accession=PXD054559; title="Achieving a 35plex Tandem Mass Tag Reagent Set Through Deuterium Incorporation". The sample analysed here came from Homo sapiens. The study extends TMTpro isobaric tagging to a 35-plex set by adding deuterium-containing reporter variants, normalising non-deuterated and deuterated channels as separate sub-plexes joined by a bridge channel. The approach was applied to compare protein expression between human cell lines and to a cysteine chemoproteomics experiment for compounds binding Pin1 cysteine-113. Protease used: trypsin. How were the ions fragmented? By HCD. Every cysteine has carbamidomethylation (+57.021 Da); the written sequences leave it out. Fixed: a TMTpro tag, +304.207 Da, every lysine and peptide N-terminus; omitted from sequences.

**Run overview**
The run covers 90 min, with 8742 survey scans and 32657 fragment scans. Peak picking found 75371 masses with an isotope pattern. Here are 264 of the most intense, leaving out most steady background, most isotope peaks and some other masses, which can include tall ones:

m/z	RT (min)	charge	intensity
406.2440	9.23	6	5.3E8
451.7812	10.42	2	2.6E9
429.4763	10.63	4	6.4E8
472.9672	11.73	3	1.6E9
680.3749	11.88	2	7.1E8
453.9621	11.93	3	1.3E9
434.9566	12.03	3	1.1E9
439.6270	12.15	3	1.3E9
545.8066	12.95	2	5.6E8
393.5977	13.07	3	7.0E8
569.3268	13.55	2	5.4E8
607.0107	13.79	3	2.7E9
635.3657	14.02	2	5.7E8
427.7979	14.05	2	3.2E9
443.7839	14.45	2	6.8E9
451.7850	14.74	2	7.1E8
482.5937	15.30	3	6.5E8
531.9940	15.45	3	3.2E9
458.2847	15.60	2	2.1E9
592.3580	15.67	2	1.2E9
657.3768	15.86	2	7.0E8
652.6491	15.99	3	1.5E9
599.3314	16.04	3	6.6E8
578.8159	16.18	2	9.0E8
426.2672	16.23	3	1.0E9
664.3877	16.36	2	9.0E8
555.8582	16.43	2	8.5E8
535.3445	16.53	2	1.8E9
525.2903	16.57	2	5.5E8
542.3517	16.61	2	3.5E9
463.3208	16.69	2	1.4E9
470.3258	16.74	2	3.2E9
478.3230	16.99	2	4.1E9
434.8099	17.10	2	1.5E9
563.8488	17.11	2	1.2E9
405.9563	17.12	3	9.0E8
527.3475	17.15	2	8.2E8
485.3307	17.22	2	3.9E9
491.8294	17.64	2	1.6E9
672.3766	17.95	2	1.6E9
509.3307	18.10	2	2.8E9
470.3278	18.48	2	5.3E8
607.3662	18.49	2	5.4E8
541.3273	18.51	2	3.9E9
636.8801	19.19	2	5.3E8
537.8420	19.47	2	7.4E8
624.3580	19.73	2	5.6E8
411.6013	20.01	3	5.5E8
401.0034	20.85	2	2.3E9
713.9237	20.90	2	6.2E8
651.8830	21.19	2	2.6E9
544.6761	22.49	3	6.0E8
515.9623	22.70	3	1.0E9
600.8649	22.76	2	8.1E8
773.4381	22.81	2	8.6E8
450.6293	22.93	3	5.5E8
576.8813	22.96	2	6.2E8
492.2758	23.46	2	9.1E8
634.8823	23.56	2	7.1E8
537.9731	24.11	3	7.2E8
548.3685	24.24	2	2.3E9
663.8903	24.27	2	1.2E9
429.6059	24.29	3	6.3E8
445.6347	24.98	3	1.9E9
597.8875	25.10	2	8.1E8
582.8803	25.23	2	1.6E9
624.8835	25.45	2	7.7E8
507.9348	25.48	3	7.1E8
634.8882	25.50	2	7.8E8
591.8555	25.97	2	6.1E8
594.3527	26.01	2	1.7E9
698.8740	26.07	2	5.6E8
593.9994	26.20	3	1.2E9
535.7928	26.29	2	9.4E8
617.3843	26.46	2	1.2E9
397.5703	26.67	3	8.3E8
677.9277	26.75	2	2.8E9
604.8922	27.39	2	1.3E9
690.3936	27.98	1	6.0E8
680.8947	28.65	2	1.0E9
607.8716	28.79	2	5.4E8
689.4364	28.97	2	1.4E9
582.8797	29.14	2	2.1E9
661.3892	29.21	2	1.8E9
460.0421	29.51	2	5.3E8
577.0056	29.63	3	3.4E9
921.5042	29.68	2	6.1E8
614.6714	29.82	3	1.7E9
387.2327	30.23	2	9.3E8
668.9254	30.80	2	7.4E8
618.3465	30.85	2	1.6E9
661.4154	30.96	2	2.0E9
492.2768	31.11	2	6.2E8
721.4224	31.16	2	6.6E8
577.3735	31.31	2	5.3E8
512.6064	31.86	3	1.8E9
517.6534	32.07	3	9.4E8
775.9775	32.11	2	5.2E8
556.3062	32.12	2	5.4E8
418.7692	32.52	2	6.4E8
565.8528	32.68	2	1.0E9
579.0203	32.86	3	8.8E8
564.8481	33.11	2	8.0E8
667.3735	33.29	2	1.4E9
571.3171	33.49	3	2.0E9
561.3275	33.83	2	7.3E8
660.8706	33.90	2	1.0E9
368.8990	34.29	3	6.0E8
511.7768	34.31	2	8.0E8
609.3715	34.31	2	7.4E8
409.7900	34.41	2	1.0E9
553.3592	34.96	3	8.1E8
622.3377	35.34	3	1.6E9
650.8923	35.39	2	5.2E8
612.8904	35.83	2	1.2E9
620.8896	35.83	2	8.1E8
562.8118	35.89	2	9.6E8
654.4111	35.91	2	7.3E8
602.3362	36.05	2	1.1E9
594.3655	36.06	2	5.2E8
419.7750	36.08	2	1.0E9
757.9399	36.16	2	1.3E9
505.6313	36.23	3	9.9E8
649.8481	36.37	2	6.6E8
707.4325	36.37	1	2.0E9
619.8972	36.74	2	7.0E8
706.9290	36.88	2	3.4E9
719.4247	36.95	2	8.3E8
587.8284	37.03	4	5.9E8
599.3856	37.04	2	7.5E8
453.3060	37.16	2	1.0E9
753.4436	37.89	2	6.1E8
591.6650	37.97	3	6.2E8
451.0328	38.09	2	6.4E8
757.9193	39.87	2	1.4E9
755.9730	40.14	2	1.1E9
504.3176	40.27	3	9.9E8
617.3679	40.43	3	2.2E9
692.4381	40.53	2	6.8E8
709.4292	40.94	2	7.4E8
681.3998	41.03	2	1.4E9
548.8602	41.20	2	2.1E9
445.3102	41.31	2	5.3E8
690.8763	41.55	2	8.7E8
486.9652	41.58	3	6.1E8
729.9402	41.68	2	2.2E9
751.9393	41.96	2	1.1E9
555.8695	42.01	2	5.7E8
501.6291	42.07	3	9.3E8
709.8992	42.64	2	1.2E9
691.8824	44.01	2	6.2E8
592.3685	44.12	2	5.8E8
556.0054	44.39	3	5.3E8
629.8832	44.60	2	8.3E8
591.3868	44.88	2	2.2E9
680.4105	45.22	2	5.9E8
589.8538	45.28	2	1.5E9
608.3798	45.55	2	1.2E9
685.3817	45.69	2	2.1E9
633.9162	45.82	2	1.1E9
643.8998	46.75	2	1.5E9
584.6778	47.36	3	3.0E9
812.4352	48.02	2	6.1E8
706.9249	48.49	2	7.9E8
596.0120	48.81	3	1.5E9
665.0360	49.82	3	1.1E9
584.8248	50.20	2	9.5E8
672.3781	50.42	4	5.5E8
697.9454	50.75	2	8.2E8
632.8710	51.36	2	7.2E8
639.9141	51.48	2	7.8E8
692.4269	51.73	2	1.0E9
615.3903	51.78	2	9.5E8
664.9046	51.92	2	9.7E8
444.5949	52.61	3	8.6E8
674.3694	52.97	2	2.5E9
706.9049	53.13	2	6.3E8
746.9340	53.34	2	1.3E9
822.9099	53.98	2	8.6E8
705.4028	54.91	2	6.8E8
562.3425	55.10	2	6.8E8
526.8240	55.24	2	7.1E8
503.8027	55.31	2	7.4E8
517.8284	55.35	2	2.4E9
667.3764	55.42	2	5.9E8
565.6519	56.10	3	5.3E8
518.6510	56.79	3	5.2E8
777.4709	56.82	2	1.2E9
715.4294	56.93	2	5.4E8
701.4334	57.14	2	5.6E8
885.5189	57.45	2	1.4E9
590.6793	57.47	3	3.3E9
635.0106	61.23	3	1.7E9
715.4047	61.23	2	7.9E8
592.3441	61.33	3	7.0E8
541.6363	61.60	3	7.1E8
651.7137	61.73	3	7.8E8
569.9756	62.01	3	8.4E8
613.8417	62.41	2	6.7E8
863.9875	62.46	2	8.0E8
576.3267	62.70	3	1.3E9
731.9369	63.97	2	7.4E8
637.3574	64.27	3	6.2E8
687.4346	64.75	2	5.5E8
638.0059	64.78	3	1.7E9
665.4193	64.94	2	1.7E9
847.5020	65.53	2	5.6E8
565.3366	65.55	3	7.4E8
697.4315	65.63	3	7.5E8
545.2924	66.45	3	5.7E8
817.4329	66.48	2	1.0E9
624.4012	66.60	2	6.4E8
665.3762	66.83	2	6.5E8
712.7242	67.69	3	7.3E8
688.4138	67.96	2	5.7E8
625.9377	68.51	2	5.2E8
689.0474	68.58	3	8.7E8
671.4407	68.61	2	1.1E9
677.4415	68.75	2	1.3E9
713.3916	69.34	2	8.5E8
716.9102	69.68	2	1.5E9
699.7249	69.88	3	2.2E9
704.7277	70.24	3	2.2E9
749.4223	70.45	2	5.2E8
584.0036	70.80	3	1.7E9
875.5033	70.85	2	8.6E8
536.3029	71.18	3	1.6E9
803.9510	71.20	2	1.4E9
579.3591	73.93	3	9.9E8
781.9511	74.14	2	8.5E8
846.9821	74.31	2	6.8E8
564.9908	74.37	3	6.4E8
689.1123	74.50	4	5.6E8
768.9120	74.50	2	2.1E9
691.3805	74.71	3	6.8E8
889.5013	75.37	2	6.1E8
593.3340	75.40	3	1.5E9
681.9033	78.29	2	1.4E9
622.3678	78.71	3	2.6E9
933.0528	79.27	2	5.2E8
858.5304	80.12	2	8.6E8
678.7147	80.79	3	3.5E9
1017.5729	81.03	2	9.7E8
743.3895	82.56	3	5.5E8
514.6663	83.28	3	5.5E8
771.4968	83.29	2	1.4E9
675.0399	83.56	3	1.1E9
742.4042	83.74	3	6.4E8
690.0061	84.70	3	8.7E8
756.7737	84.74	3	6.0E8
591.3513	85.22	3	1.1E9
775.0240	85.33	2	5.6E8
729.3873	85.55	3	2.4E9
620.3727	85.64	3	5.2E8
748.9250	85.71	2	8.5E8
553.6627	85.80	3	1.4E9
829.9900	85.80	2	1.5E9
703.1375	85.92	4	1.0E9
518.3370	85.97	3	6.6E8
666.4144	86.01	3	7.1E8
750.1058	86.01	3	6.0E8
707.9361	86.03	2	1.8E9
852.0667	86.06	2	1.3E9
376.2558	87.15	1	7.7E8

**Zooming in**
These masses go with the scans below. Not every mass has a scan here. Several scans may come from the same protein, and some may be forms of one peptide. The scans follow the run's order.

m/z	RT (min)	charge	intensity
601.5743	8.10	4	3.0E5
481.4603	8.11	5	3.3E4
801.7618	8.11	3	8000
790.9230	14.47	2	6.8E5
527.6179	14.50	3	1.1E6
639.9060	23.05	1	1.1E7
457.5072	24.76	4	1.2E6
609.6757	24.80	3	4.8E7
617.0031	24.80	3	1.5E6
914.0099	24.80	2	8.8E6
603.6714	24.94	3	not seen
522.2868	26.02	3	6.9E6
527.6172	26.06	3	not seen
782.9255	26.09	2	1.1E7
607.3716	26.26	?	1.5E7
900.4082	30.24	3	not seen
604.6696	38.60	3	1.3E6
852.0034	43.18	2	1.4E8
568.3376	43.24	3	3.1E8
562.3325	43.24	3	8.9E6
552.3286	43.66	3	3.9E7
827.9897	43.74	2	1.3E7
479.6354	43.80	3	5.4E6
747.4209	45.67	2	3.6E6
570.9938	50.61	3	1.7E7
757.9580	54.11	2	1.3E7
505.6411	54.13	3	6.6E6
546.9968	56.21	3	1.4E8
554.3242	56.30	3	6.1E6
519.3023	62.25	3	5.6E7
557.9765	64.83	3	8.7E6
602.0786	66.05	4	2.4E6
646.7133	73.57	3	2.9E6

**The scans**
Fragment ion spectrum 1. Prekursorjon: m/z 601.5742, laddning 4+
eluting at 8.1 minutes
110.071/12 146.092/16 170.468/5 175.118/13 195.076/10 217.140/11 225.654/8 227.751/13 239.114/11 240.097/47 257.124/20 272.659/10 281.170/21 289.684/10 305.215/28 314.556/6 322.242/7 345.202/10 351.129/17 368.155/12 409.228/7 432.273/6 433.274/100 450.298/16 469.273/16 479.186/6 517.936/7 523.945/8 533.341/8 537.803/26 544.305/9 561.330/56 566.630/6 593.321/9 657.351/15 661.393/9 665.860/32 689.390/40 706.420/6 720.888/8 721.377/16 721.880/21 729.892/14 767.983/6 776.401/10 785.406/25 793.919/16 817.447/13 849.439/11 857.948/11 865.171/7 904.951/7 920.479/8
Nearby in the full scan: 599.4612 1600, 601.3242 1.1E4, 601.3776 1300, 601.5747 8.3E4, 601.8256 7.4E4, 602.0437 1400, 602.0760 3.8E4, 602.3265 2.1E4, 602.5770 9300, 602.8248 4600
Assignments: {"y1 +R": 175.118, "y5++": 469.273, "y6++ +H": 537.803, "y8++ +QQ": 665.860, "y9++ +Q": 729.892, "y10++ +Q": 793.919, "y11++ +Q": 857.948, "b1 +Q": 433.274, "b2 +Q": 561.330, "b3 +Q": 689.390, "b4 +Q": 817.447, "y7-NH3++": 593.321, "y8-NH3++": 657.351, "y9-H2O++": 720.888, "y9-NH3++": 721.377, "y10-NH3++": 785.406, "y11-NH3++": 849.439, "b2-NH3": 544.305, "a2": 533.341, "a3": 661.393, "internal-QQ": 257.124, "imm(H)": 110.071, "intact tag": 305.215, "y9-NH3++ isotope": 721.880}
Candidate: QQQQQQQQHSENKR, secure
Source protein: ATP-dependent RNA helicase DHX29 (DHX29, Q7Z478)

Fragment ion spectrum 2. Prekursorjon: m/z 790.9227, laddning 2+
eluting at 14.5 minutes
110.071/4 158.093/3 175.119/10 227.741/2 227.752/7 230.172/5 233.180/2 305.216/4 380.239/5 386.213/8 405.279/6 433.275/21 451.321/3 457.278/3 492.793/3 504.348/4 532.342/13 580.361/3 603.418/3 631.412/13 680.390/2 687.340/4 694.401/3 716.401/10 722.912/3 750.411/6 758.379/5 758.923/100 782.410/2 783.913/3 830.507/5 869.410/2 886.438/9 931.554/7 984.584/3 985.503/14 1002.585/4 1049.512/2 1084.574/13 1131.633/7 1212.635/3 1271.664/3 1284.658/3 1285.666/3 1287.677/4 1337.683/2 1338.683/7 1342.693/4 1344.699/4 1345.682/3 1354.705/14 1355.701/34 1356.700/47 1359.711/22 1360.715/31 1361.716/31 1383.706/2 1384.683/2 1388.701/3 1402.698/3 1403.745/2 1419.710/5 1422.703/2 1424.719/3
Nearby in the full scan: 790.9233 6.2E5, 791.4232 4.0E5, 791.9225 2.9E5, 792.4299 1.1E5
Assignments: {"y1 +R": 175.119, "y9": 1049.512, "b1 +Q": 433.275, "b2 +V": 532.342, "b3 +V": 631.412, "b5 +QA": 830.507, "b6 +T": 931.554, "b7 +A": 1002.585, "b8 +E": 1131.633, "y1-NH3": 158.093, "y3-CH4SO": 386.213, "y6-CH4SO": 687.340, "y7-CH4SO": 758.379, "y8-CH4SO": 886.438, "y9-CH4SO": 985.503, "y10-CH4SO": 1084.574, "b7-H2O": 984.584, "a1": 405.279, "a2": 504.348, "a3": 603.418, "parent-CH4SO++": 758.923, "parent-NH3++": 782.410, "intact tag": 305.216}
Candidate: QVVQATAEQM[+15.9949]R, secure
Source protein: Ubiquitin-associated protein 2 (UBAP2, Q5T6F2)

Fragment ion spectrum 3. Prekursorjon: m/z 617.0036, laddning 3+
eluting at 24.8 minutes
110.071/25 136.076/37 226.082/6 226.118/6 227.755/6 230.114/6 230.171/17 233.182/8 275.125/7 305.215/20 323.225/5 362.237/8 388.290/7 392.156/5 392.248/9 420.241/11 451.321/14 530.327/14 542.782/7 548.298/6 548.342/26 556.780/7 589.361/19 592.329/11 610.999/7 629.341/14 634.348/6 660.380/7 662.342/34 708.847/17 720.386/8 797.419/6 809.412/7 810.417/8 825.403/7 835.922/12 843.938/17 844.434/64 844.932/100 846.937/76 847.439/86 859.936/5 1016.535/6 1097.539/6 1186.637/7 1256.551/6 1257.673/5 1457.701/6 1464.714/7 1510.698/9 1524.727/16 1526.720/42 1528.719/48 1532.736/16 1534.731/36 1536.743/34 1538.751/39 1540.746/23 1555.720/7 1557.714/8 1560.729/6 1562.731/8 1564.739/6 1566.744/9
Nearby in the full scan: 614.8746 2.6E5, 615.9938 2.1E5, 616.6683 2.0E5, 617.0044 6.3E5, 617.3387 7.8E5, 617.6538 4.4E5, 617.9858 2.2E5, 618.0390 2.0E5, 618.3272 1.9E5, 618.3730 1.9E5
Assignments: {"y1 +K": 451.321, "y7": 1016.535, "y9 +GI": 1186.637, "y10 +A": 1257.673, "y10++": 629.341, "b1 +S": 392.248, "b3 +AE": 592.329, "b5 +AG": 720.386, "parent-H2O+++": 610.999, "intact tag": 305.215}
Candidate: SAEAGIAGEAQSK and a sodium ion in place of a proton (+21.982 Da), position not fixed by the fragments, uncertain
Source protein: ATP-dependent RNA helicase DHX29 (DHX29, Q7Z478), if the peptide is right

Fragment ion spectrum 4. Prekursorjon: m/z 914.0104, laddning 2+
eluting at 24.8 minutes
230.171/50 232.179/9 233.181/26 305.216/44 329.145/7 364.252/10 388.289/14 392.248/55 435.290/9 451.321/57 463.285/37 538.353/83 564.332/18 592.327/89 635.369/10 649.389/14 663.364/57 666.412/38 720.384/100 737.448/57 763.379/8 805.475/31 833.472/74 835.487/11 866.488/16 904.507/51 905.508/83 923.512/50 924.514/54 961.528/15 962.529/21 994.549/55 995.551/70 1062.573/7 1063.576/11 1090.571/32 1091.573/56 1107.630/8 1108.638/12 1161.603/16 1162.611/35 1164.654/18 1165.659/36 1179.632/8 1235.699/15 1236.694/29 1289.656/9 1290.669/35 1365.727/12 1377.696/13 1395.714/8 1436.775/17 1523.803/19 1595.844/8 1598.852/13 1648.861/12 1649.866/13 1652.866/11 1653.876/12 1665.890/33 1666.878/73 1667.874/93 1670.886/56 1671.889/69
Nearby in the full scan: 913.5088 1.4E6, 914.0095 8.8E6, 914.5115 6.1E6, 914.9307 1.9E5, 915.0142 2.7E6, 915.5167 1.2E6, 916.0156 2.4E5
Assignments: {"y1 +K": 451.321, "y2 +S": 538.353, "y3 +Q": 666.412, "y4 +A": 737.448, "y5 +E": 866.488, "y6 +G": 923.512, "y7 +A": 994.549, "y8 +I": 1107.630, "y9 +G": 1164.654, "y10 +A": 1235.699, "b1 +S": 392.248, "b2 +A": 463.285, "b3 +E": 592.327, "b4 +A": 663.364, "b5 +G": 720.384, "b6 +I": 833.472, "b7 +A": 904.507, "b8 +G": 961.528, "b9 +E": 1090.571, "b10 +A": 1161.603, "b11 +Q": 1289.656, "y3-NH3": 649.389, "a1": 364.252, "a2": 435.290, "a3": 564.332, "a4": 635.369, "a6": 805.475, "a9": 1062.573, "internal-EAQ": 329.145, "intact tag": 305.216, "y6 isotope": 924.514}
Candidate: SAEAGIAGEAQSK, secure
Source protein: ATP-dependent RNA helicase DHX29 (DHX29, Q7Z478)

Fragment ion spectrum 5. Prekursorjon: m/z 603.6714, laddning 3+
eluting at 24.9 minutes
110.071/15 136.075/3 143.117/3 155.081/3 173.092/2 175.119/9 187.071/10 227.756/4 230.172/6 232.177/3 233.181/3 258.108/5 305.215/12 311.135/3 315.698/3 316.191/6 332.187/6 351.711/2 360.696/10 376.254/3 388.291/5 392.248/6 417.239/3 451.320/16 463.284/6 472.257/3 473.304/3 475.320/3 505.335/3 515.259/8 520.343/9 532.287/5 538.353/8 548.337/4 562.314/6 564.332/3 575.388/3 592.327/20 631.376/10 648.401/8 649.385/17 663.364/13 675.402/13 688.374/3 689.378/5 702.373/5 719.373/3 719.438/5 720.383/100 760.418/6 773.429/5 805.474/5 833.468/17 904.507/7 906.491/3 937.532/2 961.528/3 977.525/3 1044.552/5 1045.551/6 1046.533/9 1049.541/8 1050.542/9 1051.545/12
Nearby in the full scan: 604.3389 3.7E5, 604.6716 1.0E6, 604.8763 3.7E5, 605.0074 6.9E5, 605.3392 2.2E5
Compared with scan 4, this peptide measures about 18.01 Da lighter. Shared peaks include that scan's b2, b3, b4, b5, b6, b7, b8 and y1. Shifted by that mass: scan 4's y2 to 520.343, y3 to 648.401, y4 to 719.438.
Assignments: {"y1 +K": 451.320, "y2 +S[-18.0106]": 520.343, "y3 +Q": 648.401, "y4 +A": 719.438, "b1 +S": 392.248, "b2 +A": 463.284, "b3 +E": 592.327, "b4 +A": 663.364, "b5 +G": 720.383, "b6 +I": 833.468, "b7 +A": 904.507, "b8 +G": 961.528, "y3-NH3": 631.376, "y3-H2O++": 315.698, "y3-NH3++": 316.191, "y4-NH3++": 351.711, "b5-H2O": 702.373, "a3": 564.332, "a6": 805.474, "internal-GE": 187.071, "internal-EAG": 258.108, "intact tag": 305.215}
Candidate: SAEAGIAGEAQS[-18.0106]K, favoured
Source protein: ATP-dependent RNA helicase DHX29 (DHX29, Q7Z478), if the peptide is right

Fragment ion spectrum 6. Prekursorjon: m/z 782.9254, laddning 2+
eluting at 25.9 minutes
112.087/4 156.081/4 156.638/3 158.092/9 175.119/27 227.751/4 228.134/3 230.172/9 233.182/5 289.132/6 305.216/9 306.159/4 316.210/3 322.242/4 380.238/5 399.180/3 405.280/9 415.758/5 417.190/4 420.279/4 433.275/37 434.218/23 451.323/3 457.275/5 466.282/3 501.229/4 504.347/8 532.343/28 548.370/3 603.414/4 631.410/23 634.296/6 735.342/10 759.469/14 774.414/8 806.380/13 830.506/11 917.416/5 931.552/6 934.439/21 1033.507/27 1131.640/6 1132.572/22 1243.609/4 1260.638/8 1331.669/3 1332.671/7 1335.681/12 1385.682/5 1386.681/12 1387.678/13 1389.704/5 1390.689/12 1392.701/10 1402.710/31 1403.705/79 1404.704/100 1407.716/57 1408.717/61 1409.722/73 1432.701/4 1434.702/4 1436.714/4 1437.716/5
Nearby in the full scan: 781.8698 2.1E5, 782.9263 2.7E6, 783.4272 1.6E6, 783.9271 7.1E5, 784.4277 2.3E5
Against scan 2, the neutral mass is about 15.99 Da lighter. The peaks in common include that scan's b1, b2, b3, b5, b6, b8 and y1. Moved by the same mass: that scan's y9 to 1033.507.
Assignments: {"y1 +R": 175.119, "y2 +M": 306.159, "y3 +Q": 434.218, "y5 +AE": 634.296, "y6 +T": 735.342, "y7 +A": 806.380, "y8 +Q": 934.439, "y9 +V": 1033.507, "y10 +V": 1132.572, "b1 +Q": 433.275, "b2 +V": 532.343, "b3 +V": 631.410, "b4 +Q": 759.469, "b5 +A": 830.506, "b6 +T": 931.552, "b8 +AE": 1131.640, "y1-NH3": 158.092, "y2-NH3": 289.132, "y3-NH3": 417.190, "y8-NH3": 917.416, "a1": 405.280, "a2": 504.347, "a3": 603.414, "parent-NH3++": 774.414, "imm(R-NH3)": 112.087, "intact tag": 305.216}
Candidate: QVVQATAEQMR, secure
Source protein: Ubiquitin-associated protein 2 (UBAP2, Q5T6F2)

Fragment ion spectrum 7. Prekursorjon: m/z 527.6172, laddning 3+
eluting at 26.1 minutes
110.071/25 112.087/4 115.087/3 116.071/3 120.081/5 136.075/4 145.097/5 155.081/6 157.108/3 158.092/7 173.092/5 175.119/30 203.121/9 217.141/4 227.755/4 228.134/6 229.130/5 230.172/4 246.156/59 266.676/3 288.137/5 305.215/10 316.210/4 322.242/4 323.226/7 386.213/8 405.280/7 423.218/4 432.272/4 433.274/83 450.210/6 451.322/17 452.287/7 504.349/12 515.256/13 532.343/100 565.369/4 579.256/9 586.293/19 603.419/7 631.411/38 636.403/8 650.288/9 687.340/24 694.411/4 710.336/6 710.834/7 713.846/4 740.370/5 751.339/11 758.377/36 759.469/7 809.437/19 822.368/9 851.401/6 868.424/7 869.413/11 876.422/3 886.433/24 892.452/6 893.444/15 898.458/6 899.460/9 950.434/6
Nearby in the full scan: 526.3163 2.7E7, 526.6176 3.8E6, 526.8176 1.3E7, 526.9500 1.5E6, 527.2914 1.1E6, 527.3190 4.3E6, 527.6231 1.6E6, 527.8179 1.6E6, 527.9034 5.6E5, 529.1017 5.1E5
The same neutral mass as scan 2, in a different charge state, but 12 min later. Shared peaks include that scan's b1, b2, b3 and y1.
Assignments: {"y1 +R": 175.119, "y3 +QM[+15.9949]": 450.210, "y4 +E": 579.256, "y5 +A": 650.288, "y6 +T": 751.339, "y7 +A": 822.368, "y8 +Q": 950.434, "b1 +Q": 433.274, "b2 +V": 532.343, "b3 +V": 631.411, "b4 +Q": 759.469, "y1-H2O": 157.108, "y1-NH3": 158.092, "y3-CH4SO": 386.213, "y4-CH4SO": 515.256, "y5-CH4SO": 586.293, "y6-CH4SO": 687.340, "y7-CH4SO": 758.377, "y8-CH4SO": 886.433, "a1": 405.280, "a2": 504.349, "a3": 603.419, "internal-AT-CO": 145.097, "internal-AT-H2O": 155.081, "internal-AT": 173.092, "internal-VQ": 228.134, "imm(R-NH3)": 112.087, "intact tag": 305.215}
Candidate: QVVQATAEQM[+15.9949]R, secure
Source protein: Ubiquitin-associated protein 2 (UBAP2, Q5T6F2)

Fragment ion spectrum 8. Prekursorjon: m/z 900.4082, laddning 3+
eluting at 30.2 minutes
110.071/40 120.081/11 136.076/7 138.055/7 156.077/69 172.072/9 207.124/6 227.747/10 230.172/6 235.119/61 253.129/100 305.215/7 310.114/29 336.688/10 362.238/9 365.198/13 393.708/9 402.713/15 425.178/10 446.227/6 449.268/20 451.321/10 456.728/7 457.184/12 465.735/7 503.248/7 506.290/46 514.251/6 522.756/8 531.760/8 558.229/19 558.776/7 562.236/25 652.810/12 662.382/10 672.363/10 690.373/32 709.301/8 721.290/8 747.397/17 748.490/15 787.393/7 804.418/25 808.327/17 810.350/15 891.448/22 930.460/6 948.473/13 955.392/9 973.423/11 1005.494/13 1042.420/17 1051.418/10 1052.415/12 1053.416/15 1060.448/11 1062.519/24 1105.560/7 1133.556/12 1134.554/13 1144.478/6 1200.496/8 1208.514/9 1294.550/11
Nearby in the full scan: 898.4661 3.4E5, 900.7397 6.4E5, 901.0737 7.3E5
Assignments: {"y1 +H": 156.077, "y2 +P": 253.129, "y4 +GD": 425.178, "y5 +H": 562.236, "y6 +F": 709.301, "y7 +T": 810.350, "y8 +Y": 973.423, "y9 +S": 1060.448, "y11 +SF": 1294.550, "b1 +G": 362.238, "b2 +S": 449.268, "b3 +G": 506.290, "b5 +PS": 690.373, "b6 +G": 747.397, "b7 +G": 804.418, "b8 +S": 891.448, "b9 +G": 948.473, "b10 +G": 1005.494, "b11 +G": 1062.519, "b12 +A": 1133.556, "y2-H2O": 235.119, "b5-H2O": 672.363, "b9-H2O": 930.460, "a5": 662.382, "a12": 1105.560, "internal-NG": 172.072, "internal-HGD": 310.114, "internal-FHGD": 457.184, "imm(H)": 110.071, "imm(F)": 120.081, "imm(Y)": 136.076, "intact tag": 305.215, "b12 isotope": 1134.554}
Candidate: GSGPSGGSGGGANGTSFSYTFHGDPH, secure
Source protein: DnaJ homolog subfamily B member 1 (DNAJB1, P25685)

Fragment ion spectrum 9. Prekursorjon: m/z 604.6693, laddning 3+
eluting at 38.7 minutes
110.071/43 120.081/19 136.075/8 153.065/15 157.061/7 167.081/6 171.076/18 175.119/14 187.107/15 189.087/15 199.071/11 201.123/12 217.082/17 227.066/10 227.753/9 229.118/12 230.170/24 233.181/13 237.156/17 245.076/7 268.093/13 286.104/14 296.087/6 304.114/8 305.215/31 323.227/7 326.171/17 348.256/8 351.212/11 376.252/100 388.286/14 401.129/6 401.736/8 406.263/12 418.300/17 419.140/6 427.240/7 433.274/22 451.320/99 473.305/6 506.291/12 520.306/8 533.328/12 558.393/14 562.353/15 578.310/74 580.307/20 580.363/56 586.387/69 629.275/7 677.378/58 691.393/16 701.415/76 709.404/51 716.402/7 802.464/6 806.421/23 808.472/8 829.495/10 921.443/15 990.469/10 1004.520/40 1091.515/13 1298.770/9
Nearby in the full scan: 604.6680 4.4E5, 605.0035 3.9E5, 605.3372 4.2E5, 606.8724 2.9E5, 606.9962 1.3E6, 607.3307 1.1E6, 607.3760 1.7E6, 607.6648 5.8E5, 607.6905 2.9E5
Assignments: {"y1 +K": 451.320, "y2 +E": 580.363, "y3 +E": 709.404, "y4 +V": 808.472, "b1 +A": 376.252, "b2 +P": 473.305, "b3 +I": 586.387, "b4 +D": 701.415, "b5 +T": 802.464, "b7 +SD": 1004.520, "y2-H2O": 562.353, "y3-H2O": 691.393, "a1": 348.256, "a3": 558.393, "internal-TS-H2O": 171.076, "internal-TS": 189.087, "internal-DT-H2O": 199.071, "internal-ID-CO": 201.123, "internal-DT": 217.082, "internal-ID": 229.118, "internal-DTS-H2O": 286.104, "internal-DTS": 304.114, "internal-PID": 326.171, "internal-DTSD": 419.140, "internal-PIDTSD": 629.275, "intact tag": 305.215}
Candidate: APIDTSDVEEK, secure
Source protein: Exosome complex component RRP45 (EXOSC9, Q06265)

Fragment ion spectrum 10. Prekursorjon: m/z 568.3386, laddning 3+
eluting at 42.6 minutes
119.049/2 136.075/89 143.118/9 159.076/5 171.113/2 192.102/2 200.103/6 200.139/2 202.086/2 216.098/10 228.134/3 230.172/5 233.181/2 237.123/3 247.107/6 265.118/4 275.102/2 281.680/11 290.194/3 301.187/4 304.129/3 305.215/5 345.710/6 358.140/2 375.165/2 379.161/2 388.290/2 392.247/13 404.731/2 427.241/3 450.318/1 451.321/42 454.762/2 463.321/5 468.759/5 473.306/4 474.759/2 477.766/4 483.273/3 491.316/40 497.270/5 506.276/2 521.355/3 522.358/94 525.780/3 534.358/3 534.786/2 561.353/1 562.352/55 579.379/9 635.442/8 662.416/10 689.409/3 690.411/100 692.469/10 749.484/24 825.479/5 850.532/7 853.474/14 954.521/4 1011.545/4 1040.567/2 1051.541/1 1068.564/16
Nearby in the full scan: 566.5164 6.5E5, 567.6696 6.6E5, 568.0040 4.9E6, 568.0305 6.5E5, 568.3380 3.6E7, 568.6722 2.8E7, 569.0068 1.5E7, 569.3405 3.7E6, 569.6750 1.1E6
Assignments: {"y1 +K": 451.321, "y2 +A": 522.358, "y3 +I": 635.442, "y4 +G": 692.469, "y5 +G": 749.484, "y6 +T": 850.532, "b1 +S": 392.247, "b2 +V": 491.316, "b3 +A": 562.352, "b4 +Q": 690.411, "b5 +Y": 853.474, "b6 +T": 954.521, "b7 +G": 1011.545, "b8 +G": 1068.564, "b2-H2O": 473.306, "b8-NH3": 1051.541, "a2": 463.321, "a3": 534.358, "a4": 662.416, "a5": 825.479, "a8": 1040.567, "internal-VA-CO": 143.118, "internal-TG": 159.076, "internal-VA": 171.113, "internal-AQ": 200.103, "internal-TGG": 216.098, "internal-GGI": 228.134, "internal-YT-CO": 237.123, "internal-YT-H2O": 247.107, "internal-YT": 265.118, "internal-YTGG": 379.161, "imm(Y)": 136.075, "intact tag": 305.215}
Candidate: SVAQYTGGIAK, secure
Source protein: Mitochondrial-processing peptidase subunit alpha (PMPCA, Q10713)

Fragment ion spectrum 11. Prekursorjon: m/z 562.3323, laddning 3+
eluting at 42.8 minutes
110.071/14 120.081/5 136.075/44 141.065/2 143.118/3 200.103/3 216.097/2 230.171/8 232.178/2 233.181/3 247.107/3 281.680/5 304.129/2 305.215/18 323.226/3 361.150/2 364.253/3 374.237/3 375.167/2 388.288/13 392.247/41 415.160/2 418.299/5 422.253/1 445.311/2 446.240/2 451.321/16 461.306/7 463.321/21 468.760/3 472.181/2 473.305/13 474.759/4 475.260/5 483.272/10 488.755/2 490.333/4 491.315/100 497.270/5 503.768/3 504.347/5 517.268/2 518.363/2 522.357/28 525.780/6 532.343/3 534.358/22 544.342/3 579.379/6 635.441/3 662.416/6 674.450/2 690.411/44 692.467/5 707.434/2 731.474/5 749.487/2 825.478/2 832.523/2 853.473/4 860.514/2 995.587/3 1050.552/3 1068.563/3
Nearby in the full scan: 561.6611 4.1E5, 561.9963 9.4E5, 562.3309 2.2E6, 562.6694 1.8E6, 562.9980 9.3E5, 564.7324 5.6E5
Relative to scan 10, the neutral mass is about 18.02 Da lighter. Recurring here: that scan's b2, b4, b5, y1, y2, y3, y4 and y5. Shifted by that mass: that scan's b8 to 1050.552, y6 to 832.523.
Assignments: {"y1 +K": 451.321, "y2 +A": 522.357, "y3 +I": 635.441, "y4 +G": 692.467, "y5 +G": 749.487, "y6 +T[-18.0106]": 832.523, "y7 +Y": 995.587, "b1 +S": 392.247, "b2 +V": 491.315, "b4 +AQ": 690.411, "b5 +Y": 853.473, "b8 +T[-18.0106]GG": 1050.552, "y2-H2O": 504.347, "y4-H2O": 674.450, "b2-H2O": 473.305, "b3-H2O": 544.342, "a1": 364.253, "a2": 463.321, "a3": 534.358, "a4": 662.416, "a5": 825.478, "internal-T[-18.0106]G": 141.065, "internal-AQ": 200.103, "internal-YT[-18.0106]": 247.107, "internal-YT[-18.0106]G": 304.129, "internal-YT[-18.0106]GG": 361.150, "internal-QYT[-18.0106]": 375.167, "imm(Y)": 136.075, "intact tag": 305.215}
Candidate: SVAQYT[-18.0106]GGIAK, probable
Source protein: Mitochondrial-processing peptidase subunit alpha (PMPCA, Q10713)

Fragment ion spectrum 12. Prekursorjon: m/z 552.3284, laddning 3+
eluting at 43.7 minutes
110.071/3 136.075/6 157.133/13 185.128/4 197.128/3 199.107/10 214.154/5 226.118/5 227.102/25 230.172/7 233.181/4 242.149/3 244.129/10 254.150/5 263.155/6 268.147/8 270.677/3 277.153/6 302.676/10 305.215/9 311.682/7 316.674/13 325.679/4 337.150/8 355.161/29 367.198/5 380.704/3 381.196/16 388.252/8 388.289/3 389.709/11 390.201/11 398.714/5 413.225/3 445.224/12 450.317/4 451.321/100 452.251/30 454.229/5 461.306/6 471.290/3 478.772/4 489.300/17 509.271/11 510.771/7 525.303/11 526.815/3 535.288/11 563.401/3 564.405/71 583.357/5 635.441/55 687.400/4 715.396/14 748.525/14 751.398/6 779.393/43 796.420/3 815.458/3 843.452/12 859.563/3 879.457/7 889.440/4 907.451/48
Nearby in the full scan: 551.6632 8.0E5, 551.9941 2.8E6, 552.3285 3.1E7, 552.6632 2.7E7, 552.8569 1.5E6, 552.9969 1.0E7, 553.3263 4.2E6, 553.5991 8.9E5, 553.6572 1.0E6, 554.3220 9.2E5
Assignments: {"y1 +K": 451.321, "y2 +I": 564.405, "y3 +A": 635.441, "y4 +L": 748.525, "b1 +M[+15.9949]": 452.251, "b4 +TPE": 779.393, "b5 +Q": 907.451, "y5-NH3": 859.563, "b2-CH4SO": 489.300, "b2-H2O": 535.288, "b4-CH4SO": 715.396, "b5-CH4SO": 843.452, "b5-H2O": 889.440, "a2": 525.303, "a4": 751.398, "a5": 879.457, "internal-LA-CO": 157.133, "internal-LA": 185.128, "internal-TP": 199.107, "internal-QL-CO": 214.154, "internal-PE": 227.102, "internal-QL": 242.149, "internal-PEQ-H2O": 337.150, "internal-PEQ": 355.161, "intact tag": 305.215}
Candidate: M[+15.9949]TPEQLAIK, secure
Source protein: 26S proteasome non-ATPase regulatory subunit 14 (PSMD14, O00487)

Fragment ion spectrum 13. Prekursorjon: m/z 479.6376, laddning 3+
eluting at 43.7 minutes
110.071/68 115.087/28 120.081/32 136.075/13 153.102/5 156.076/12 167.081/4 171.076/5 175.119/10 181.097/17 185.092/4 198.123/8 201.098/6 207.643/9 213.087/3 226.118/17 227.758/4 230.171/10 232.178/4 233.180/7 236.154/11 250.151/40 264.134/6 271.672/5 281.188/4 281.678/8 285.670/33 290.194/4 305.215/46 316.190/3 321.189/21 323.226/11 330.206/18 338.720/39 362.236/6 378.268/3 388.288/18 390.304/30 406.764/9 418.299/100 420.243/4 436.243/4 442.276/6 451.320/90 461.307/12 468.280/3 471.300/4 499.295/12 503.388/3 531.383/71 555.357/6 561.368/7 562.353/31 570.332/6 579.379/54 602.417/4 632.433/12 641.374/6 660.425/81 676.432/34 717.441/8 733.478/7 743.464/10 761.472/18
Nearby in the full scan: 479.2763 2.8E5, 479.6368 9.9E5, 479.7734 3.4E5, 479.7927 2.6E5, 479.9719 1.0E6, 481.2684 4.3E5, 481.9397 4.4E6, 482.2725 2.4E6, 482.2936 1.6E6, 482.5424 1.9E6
Assignments: {"y1 +K": 451.320, "y2 +Q": 579.379, "y2++": 290.194, "y3 +P": 676.432, "y3++": 338.720, "b1 +I": 418.299, "b2 +L": 531.383, "b3 +E": 660.425, "b4 +T": 761.472, "y2-H2O": 561.368, "y2-NH3": 562.353, "y2-NH3++": 281.678, "y3-NH3++": 330.206, "b4-H2O": 743.464, "a1": 390.304, "a2": 503.388, "a3": 632.433, "a4": 733.478, "internal-PQ-CO": 198.123, "internal-PQ": 226.118, "intact tag": 305.215}
Candidate: ILETPQK, probable
Source protein: Isoform 4 of Microtubule-associated protein 4 (MAP4, P27816-4) (or a close relative)

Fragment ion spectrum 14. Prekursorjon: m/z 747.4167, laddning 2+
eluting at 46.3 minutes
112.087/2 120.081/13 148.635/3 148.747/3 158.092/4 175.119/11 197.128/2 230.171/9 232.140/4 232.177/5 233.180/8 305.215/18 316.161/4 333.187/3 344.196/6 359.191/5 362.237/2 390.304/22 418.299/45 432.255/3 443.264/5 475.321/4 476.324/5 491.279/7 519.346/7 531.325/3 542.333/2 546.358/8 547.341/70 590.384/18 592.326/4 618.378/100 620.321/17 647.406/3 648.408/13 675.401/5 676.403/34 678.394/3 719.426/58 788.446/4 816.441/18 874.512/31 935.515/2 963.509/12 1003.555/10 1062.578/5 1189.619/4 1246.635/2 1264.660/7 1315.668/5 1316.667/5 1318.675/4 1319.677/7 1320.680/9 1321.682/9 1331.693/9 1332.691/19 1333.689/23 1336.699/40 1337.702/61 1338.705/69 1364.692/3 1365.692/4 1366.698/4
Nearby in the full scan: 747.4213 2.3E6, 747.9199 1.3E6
Assignments: {"y1 +R": 175.119, "y2 +G": 232.140, "y3 +T": 333.187, "y4 +V": 432.255, "y5 +V": 531.325, "y6 +F": 678.394, "y8 +PV": 874.512, "y9 +E": 1003.555, "b1 +G": 362.237, "b2 +E": 491.279, "b3 +E": 620.321, "b5 +PV": 816.441, "b6 +F": 963.509, "b7 +V": 1062.578, "y1-NH3": 158.092, "y3-NH3": 316.161, "a3": 592.326, "a5": 788.446, "a6": 935.515, "imm(R-NH3)": 112.087, "imm(F)": 120.081, "intact tag": 305.215}
Candidate: GEEPVFVVTGR, secure
Source protein: RNA-binding protein MEX3B (MEX3B, Q6ZN04)

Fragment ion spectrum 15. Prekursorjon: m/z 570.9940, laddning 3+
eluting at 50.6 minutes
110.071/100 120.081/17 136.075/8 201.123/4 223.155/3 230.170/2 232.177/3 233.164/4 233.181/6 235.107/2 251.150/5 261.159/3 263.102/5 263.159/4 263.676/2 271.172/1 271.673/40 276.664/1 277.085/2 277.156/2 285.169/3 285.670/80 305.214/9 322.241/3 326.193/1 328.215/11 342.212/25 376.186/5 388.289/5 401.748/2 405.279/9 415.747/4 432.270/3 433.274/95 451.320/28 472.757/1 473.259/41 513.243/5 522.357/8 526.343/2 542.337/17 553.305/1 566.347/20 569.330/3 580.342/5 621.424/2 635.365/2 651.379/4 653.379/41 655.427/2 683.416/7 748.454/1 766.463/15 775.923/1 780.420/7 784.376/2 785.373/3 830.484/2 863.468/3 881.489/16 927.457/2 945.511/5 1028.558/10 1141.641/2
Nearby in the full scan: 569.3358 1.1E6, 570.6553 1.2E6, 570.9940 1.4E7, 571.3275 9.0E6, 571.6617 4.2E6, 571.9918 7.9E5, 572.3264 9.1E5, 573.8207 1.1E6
Assignments: {"y1 +K": 451.320, "y2 +D": 566.347, "y3 +S": 653.379, "y4 +L": 766.463, "y5 +D": 881.489, "y6 +F": 1028.558, "y7 +L": 1141.641, "b1 +Q": 433.274, "b2++ +H": 285.670, "b3 +L": 683.416, "b3++": 342.212, "b4 +F": 830.484, "b4++": 415.747, "b5 +D": 945.511, "b5++": 473.259, "y3-H2O": 635.365, "y4-H2O": 748.454, "b2-NH3": 553.305, "b2-H2O++": 276.664, "b2-NH3++": 277.156, "a1": 405.279, "a2": 542.337, "a3": 655.427, "internal-LS": 201.123, "internal-HL-CO": 223.155, "internal-LF-CO": 233.164, "internal-FD-CO": 235.107, "internal-HL": 251.150, "internal-LF": 261.159, "internal-FD": 263.102, "internal-LFD": 376.186, "internal-HLFD": 513.243, "imm(H)": 110.071, "imm(F)": 120.081, "intact tag": 305.214}
Candidate: QHLFDLSDK, secure
Source protein: Anoctamin-1 (ANO1, Q5XXA6)

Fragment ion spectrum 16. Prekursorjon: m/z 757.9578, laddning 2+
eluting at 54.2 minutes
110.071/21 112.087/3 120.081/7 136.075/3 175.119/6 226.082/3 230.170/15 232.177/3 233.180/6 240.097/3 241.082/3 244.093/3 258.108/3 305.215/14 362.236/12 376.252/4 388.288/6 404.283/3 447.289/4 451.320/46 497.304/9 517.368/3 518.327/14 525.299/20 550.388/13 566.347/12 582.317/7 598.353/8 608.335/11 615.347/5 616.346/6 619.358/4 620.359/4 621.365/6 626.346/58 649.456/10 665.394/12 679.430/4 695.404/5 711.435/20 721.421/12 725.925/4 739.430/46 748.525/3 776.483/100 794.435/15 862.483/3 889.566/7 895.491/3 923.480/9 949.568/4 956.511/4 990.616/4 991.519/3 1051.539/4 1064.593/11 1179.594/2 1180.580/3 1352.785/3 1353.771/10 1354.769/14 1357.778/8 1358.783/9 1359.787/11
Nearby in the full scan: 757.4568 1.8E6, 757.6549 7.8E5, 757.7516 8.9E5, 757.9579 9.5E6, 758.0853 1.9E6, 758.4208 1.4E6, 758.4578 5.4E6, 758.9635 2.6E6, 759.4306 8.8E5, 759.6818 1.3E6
Assignments: {"y1 +K": 451.320, "y2 +D": 566.347, "y3 +L": 679.430, "y4 +P": 776.483, "y5 +I": 889.566, "y6 +T": 990.616, "b1 +G": 362.236, "b2 +Y": 525.299, "b3 +T": 626.346, "b4 +I": 739.430, "b6 +PL": 949.568, "b7 +D": 1064.593, "b3-H2O": 608.335, "b4-H2O": 721.421, "a2": 497.304, "a3": 598.353, "a4": 711.435, "imm(Y)": 136.075, "intact tag": 305.215}
Candidate: GYTIPLDK, secure
Source protein: SNW domain-containing protein 1 (SNW1, Q13573)

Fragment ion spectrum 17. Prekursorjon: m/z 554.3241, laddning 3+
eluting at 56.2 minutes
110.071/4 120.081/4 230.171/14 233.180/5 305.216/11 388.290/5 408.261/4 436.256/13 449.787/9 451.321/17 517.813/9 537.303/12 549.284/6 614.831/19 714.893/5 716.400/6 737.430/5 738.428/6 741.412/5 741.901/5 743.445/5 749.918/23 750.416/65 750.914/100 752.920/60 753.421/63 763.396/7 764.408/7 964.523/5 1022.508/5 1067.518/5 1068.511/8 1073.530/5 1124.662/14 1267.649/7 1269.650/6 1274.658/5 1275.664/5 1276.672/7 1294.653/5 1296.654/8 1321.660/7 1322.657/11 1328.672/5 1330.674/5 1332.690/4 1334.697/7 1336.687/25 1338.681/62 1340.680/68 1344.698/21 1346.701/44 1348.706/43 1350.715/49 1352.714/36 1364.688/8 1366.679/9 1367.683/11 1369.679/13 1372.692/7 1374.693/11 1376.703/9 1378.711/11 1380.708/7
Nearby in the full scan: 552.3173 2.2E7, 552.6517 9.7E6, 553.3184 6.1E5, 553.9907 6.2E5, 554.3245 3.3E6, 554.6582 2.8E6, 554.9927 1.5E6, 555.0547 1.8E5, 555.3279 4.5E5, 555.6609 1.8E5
Assignments: none made
Candidate: no reliable match

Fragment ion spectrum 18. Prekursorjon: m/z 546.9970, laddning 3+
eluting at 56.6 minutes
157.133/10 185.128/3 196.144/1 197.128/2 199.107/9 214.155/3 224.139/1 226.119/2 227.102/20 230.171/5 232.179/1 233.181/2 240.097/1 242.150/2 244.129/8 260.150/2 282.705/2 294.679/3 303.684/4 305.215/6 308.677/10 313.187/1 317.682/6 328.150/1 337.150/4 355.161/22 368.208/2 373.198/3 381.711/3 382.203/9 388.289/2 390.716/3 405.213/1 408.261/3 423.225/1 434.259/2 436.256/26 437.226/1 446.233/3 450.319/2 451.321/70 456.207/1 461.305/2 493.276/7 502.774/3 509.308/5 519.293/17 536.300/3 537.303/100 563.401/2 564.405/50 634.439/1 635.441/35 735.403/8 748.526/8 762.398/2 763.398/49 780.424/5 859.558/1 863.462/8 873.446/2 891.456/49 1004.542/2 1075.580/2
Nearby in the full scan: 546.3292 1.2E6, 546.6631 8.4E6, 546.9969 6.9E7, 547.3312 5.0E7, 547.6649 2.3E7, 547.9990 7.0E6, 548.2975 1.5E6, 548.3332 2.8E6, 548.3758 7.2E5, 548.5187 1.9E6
Compared with scan 12, the neutral mass is about 15.99 Da lighter. Shared peaks include scan 12's y1, y2, y3 and y4. Shifted by that mass: scan 12's b1 to 436.256, b4 to 763.398, b5 to 891.456.
Assignments: {"y1 +K": 451.321, "y2 +I": 564.405, "y2++": 282.705, "y3 +A": 635.441, "y4 +L": 748.526, "b1 +M": 436.256, "b2 +T": 537.303, "b4 +PE": 763.398, "b5 +Q": 891.456, "b6 +L": 1004.542, "b7 +A": 1075.580, "y5-NH3": 859.558, "b2-H2O": 519.293, "b5-H2O": 873.446, "a1": 408.261, "a2": 509.308, "a4": 735.403, "a5": 863.462, "internal-LA-CO": 157.133, "internal-LA": 185.128, "internal-TP": 199.107, "internal-QL-CO": 214.155, "internal-PE": 227.102, "internal-QL": 242.150, "internal-QLA": 313.187, "internal-TPE": 328.150, "internal-PEQ-H2O": 337.150, "internal-PEQ": 355.161, "internal-TPEQ": 456.207, "intact tag": 305.215}
Candidate: MTPEQLAIK, secure
Source protein: 26S proteasome non-ATPase regulatory subunit 14 (PSMD14, O00487)

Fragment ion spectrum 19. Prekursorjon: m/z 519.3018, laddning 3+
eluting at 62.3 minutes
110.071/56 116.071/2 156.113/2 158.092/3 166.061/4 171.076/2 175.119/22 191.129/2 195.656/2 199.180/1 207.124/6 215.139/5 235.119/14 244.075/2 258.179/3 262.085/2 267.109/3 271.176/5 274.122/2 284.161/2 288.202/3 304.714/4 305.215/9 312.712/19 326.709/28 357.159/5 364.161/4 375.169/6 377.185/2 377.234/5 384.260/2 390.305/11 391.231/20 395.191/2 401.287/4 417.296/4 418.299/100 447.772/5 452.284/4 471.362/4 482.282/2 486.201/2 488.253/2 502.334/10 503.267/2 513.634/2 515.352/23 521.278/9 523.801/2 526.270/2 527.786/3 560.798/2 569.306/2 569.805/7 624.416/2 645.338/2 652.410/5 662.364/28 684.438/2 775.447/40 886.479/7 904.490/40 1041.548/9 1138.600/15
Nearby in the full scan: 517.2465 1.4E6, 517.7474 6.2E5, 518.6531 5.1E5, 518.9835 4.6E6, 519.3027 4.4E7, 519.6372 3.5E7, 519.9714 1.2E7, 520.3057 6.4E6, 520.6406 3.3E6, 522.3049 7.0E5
Assignments: {"y1 +R": 175.119, "y2 +I": 288.202, "y3 +L": 401.287, "y4 +T": 502.334, "y5 +C": 662.364, "y6 +L": 775.447, "y7 +E": 904.490, "y8 +H": 1041.548, "y8++": 521.278, "y9 +P": 1138.600, "y9++": 569.805, "b1 +L": 418.299, "b2 +P": 515.352, "b3 +H": 652.410, "b3++": 326.709, "b4++ +E": 391.231, "b5++ +L": 447.772, "b6++ +C": 527.786, "y1-NH3": 158.092, "y2-NH3": 271.176, "y3-NH3": 384.260, "y5-NH3": 645.338, "y7-H2O": 886.479, "y9-H2O++": 560.798, "b7-H2O++": 569.306, "a1": 390.305, "a3": 624.416, "internal-PH-CO": 207.124, "internal-TL": 215.139, "internal-PH": 235.119, "internal-CT-H2O": 244.075, "internal-CT": 262.085, "internal-HE": 267.109, "internal-LC": 274.122, "internal-LCT-H2O": 357.159, "internal-PHE": 364.161, "internal-LCT": 375.169, "internal-LCTL": 488.253, "imm(H)": 110.071, "intact tag": 305.215}
Candidate: LPHELCTLIR, secure
Source protein: Mitochondrial-processing peptidase subunit alpha (PMPCA, Q10713)

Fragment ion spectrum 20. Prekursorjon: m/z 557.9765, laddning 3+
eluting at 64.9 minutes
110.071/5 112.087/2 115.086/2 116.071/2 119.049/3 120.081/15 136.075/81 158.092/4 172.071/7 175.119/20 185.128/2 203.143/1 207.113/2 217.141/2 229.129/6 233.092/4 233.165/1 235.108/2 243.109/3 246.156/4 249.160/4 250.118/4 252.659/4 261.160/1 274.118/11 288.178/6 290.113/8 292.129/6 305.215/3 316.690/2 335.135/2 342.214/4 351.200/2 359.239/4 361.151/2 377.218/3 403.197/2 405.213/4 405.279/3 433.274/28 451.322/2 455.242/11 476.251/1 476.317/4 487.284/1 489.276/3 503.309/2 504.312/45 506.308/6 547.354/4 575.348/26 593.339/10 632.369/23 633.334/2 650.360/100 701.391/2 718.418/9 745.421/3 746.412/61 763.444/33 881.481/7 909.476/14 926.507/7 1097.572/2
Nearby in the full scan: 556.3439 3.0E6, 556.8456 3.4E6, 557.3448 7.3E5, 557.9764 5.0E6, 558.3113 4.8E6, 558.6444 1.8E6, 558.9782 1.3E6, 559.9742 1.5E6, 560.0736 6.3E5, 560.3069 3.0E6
Assignments: {"y1 +R": 175.119, "y2 +A": 246.156, "y3 +L": 359.239, "y4 +F": 506.308, "y5 +S": 593.339, "y6 +G": 650.360, "y7 +I": 763.444, "y8 +Y": 926.507, "y10 +GN": 1097.572, "b1 +Q": 433.274, "b2 +A": 504.312, "b3 +A": 575.348, "b4 +G": 632.369, "b5 +N": 746.412, "b6 +Y": 909.476, "y1-NH3": 158.092, "y2-NH3": 229.129, "y3-NH3": 342.214, "y4-NH3": 489.276, "y6-NH3": 633.334, "y8-NH3++": 455.242, "b2-NH3": 487.284, "a1": 405.279, "a2": 476.317, "a3": 547.354, "a5": 718.418, "a6": 881.481, "internal-GN": 172.071, "internal-LA": 185.128, "internal-SF-CO": 207.113, "internal-FL-CO": 233.165, "internal-SF": 235.108, "internal-AGN": 243.109, "internal-FL": 261.160, "internal-GSF-H2O": 274.118, "internal-GSF": 292.129, "internal-GNY": 335.135, "internal-IGSF": 405.213, "imm(R-NH3)": 112.087, "imm(F)": 120.081, "imm(Y)": 136.075, "intact tag": 305.215}
Candidate: QAAGNYIGSFLAR, secure
Source protein: Putative RRN3-like protein RRN3P1 (RRN3P1, Q2M238) (or a close relative)

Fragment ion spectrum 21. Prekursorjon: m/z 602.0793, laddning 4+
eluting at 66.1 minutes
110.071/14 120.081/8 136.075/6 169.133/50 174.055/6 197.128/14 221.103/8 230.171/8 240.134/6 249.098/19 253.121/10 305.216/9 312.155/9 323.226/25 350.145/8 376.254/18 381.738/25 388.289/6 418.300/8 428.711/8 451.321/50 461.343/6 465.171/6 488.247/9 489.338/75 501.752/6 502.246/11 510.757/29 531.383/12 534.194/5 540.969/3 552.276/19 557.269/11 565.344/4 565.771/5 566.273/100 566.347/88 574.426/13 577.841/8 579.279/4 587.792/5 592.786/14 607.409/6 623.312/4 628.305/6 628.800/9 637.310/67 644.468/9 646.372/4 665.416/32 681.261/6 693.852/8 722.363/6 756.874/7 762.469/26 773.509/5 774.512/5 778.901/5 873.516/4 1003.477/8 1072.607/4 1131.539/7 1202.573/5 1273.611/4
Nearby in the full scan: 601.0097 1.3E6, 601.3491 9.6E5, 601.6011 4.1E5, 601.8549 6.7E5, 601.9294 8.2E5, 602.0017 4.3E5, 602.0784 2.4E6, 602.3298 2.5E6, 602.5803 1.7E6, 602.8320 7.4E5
Assignments: {"y1 +K": 451.321, "y2 +D": 566.347, "y3 +V": 665.416, "y4 +P": 762.469, "y4++": 381.738, "b5++": 428.711, "b6 +F": 1003.477, "b6++": 502.246, "b7 +Q": 1131.539, "b7++": 566.273, "b8 +A": 1202.573, "b9 +A": 1273.611, "b9++": 637.310, "b10++ +L": 693.852, "b11++ +G": 722.363, "b7-H2O++": 557.269, "b8-H2O++": 592.786, "b9-H2O++": 628.305, "b9-NH3++": 628.800, "b12-H2O++": 756.874, "internal-PV-CO": 169.133, "internal-PV": 197.128, "internal-PVD": 312.155, "imm(H)": 110.071, "imm(F)": 120.081, "intact tag": 305.216}
Candidate: Q[-17.0265]HTDSFQAALGSLPVDK, uncertain; or QHTDSFQ[-17.0265]AALGSLPVDK, outside chance
Source protein: Importin-4 (IPO4, Q8TEX9), if the peptide is right

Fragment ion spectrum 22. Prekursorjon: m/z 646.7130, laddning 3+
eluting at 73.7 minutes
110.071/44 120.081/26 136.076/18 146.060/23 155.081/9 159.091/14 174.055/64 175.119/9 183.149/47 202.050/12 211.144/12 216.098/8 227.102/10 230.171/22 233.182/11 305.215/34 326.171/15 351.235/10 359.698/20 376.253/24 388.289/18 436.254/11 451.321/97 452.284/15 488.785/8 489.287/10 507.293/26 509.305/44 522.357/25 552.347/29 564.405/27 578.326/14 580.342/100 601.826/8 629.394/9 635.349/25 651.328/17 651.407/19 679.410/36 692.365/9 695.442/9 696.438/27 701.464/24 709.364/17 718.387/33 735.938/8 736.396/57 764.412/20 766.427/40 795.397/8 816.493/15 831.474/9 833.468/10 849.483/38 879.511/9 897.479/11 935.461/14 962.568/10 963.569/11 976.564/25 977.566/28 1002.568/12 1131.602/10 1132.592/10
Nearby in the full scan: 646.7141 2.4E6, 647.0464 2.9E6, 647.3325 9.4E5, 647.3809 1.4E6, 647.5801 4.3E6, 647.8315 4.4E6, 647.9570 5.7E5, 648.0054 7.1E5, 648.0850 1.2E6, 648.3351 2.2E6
Assignments: {"y1 +K": 451.321, "y2 +A": 522.357, "y4 +DE": 766.427, "y5 +I": 879.511, "y6 +P": 976.564, "y6++": 488.785, "b1 +A": 376.253, "b2 +M": 507.293, "b3 +Q": 635.349, "b4 +T": 736.396, "b5 +L": 849.483, "b6 +I": 962.568, "b4-H2O": 718.387, "b5-H2O": 831.474, "internal-PID": 326.171, "intact tag": 305.215, "b6 isotope": 963.569, "y6 isotope": 977.566}
Candidate: AMQTLIPIDEAK, secure
Source protein: Importin-4 (IPO4, Q8TEX9)

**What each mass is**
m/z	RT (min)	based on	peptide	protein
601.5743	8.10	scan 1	QQQQQQQQHSENKR	DHX29
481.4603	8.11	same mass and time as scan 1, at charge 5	QQQQQQQQHSENKR	DHX29
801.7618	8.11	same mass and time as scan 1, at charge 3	QQQQQQQQHSENKR	DHX29
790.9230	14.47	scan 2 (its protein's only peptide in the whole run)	QVVQATAEQM[+15.9949]R	UBAP2 (rests on one peptide)
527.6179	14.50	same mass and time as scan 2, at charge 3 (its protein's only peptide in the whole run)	QVVQATAEQM[+15.9949]R	UBAP2 (rests on one peptide)
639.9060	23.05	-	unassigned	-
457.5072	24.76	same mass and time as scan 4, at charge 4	SAEAGIAGEAQSK	DHX29
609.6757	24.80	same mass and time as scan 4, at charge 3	SAEAGIAGEAQSK	DHX29
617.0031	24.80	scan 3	SAEAGIAGEAQSK with a sodium ion in place of a proton (+21.982 Da) (unlocalised) (only a guess)	DHX29, if the peptide is right
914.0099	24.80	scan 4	SAEAGIAGEAQSK	DHX29
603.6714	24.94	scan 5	SAEAGIAGEAQS[-18.0106]K (uncertain)	DHX29, if the peptide is right
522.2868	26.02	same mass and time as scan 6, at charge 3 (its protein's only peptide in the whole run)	QVVQATAEQMR	UBAP2 (rests on one peptide)
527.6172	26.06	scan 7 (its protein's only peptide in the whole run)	QVVQATAEQM[+15.9949]R	UBAP2 (rests on one peptide)
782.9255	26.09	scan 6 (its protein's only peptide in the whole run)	QVVQATAEQMR	UBAP2 (rests on one peptide)
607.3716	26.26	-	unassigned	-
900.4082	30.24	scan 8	GSGPSGGSGGGANGTSFSYTFHGDPH	DNAJB1
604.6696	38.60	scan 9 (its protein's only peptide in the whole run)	APIDTSDVEEK	EXOSC9 (rests on one peptide)
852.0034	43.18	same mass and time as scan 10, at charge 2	SVAQYTGGIAK	PMPCA
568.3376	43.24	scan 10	SVAQYTGGIAK	PMPCA
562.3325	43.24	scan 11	SVAQYT[-18.0106]GGIAK	PMPCA
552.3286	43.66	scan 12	M[+15.9949]TPEQLAIK	PSMD14
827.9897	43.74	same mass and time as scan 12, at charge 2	M[+15.9949]TPEQLAIK	PSMD14
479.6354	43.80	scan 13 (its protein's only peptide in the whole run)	ILETPQK	MAP4 (or a close relative) (rests on one peptide)
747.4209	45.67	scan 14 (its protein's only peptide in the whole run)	GEEPVFVVTGR	MEX3B (rests on one peptide)
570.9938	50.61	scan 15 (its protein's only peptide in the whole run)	QHLFDLSDK	ANO1 (rests on one peptide)
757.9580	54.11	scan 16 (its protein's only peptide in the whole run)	GYTIPLDK	SNW1 (rests on one peptide)
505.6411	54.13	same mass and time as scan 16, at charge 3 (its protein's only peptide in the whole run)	GYTIPLDK	SNW1 (rests on one peptide)
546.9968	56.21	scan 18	MTPEQLAIK	PSMD14
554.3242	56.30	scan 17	unassigned	-
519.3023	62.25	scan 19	LPHELCTLIR	PMPCA
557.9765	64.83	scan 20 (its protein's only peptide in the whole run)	QAAGNYIGSFLAR	RRN3P1 (or a close relative) (rests on one peptide)
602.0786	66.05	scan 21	Q[-17.0265]HTDSFQAALGSLPVDK (uncertain)	IPO4, if the peptide is right
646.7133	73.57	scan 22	AMQTLIPIDEAK	IPO4

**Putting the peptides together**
- Scans 1 and 4: 2 peptides of ATP-dependent RNA helicase DHX29 (DHX29, Q7Z478). These scans cover residues 27-39 and 501-514 of its 1369 residues. Scans 3 and 5 may belong here too.
- Scans 10, 11 and 19: 2 peptides of Mitochondrial-processing peptidase subunit alpha (PMPCA, Q10713). These scans cover residues 289-299 and 461-470 of its 525 residues.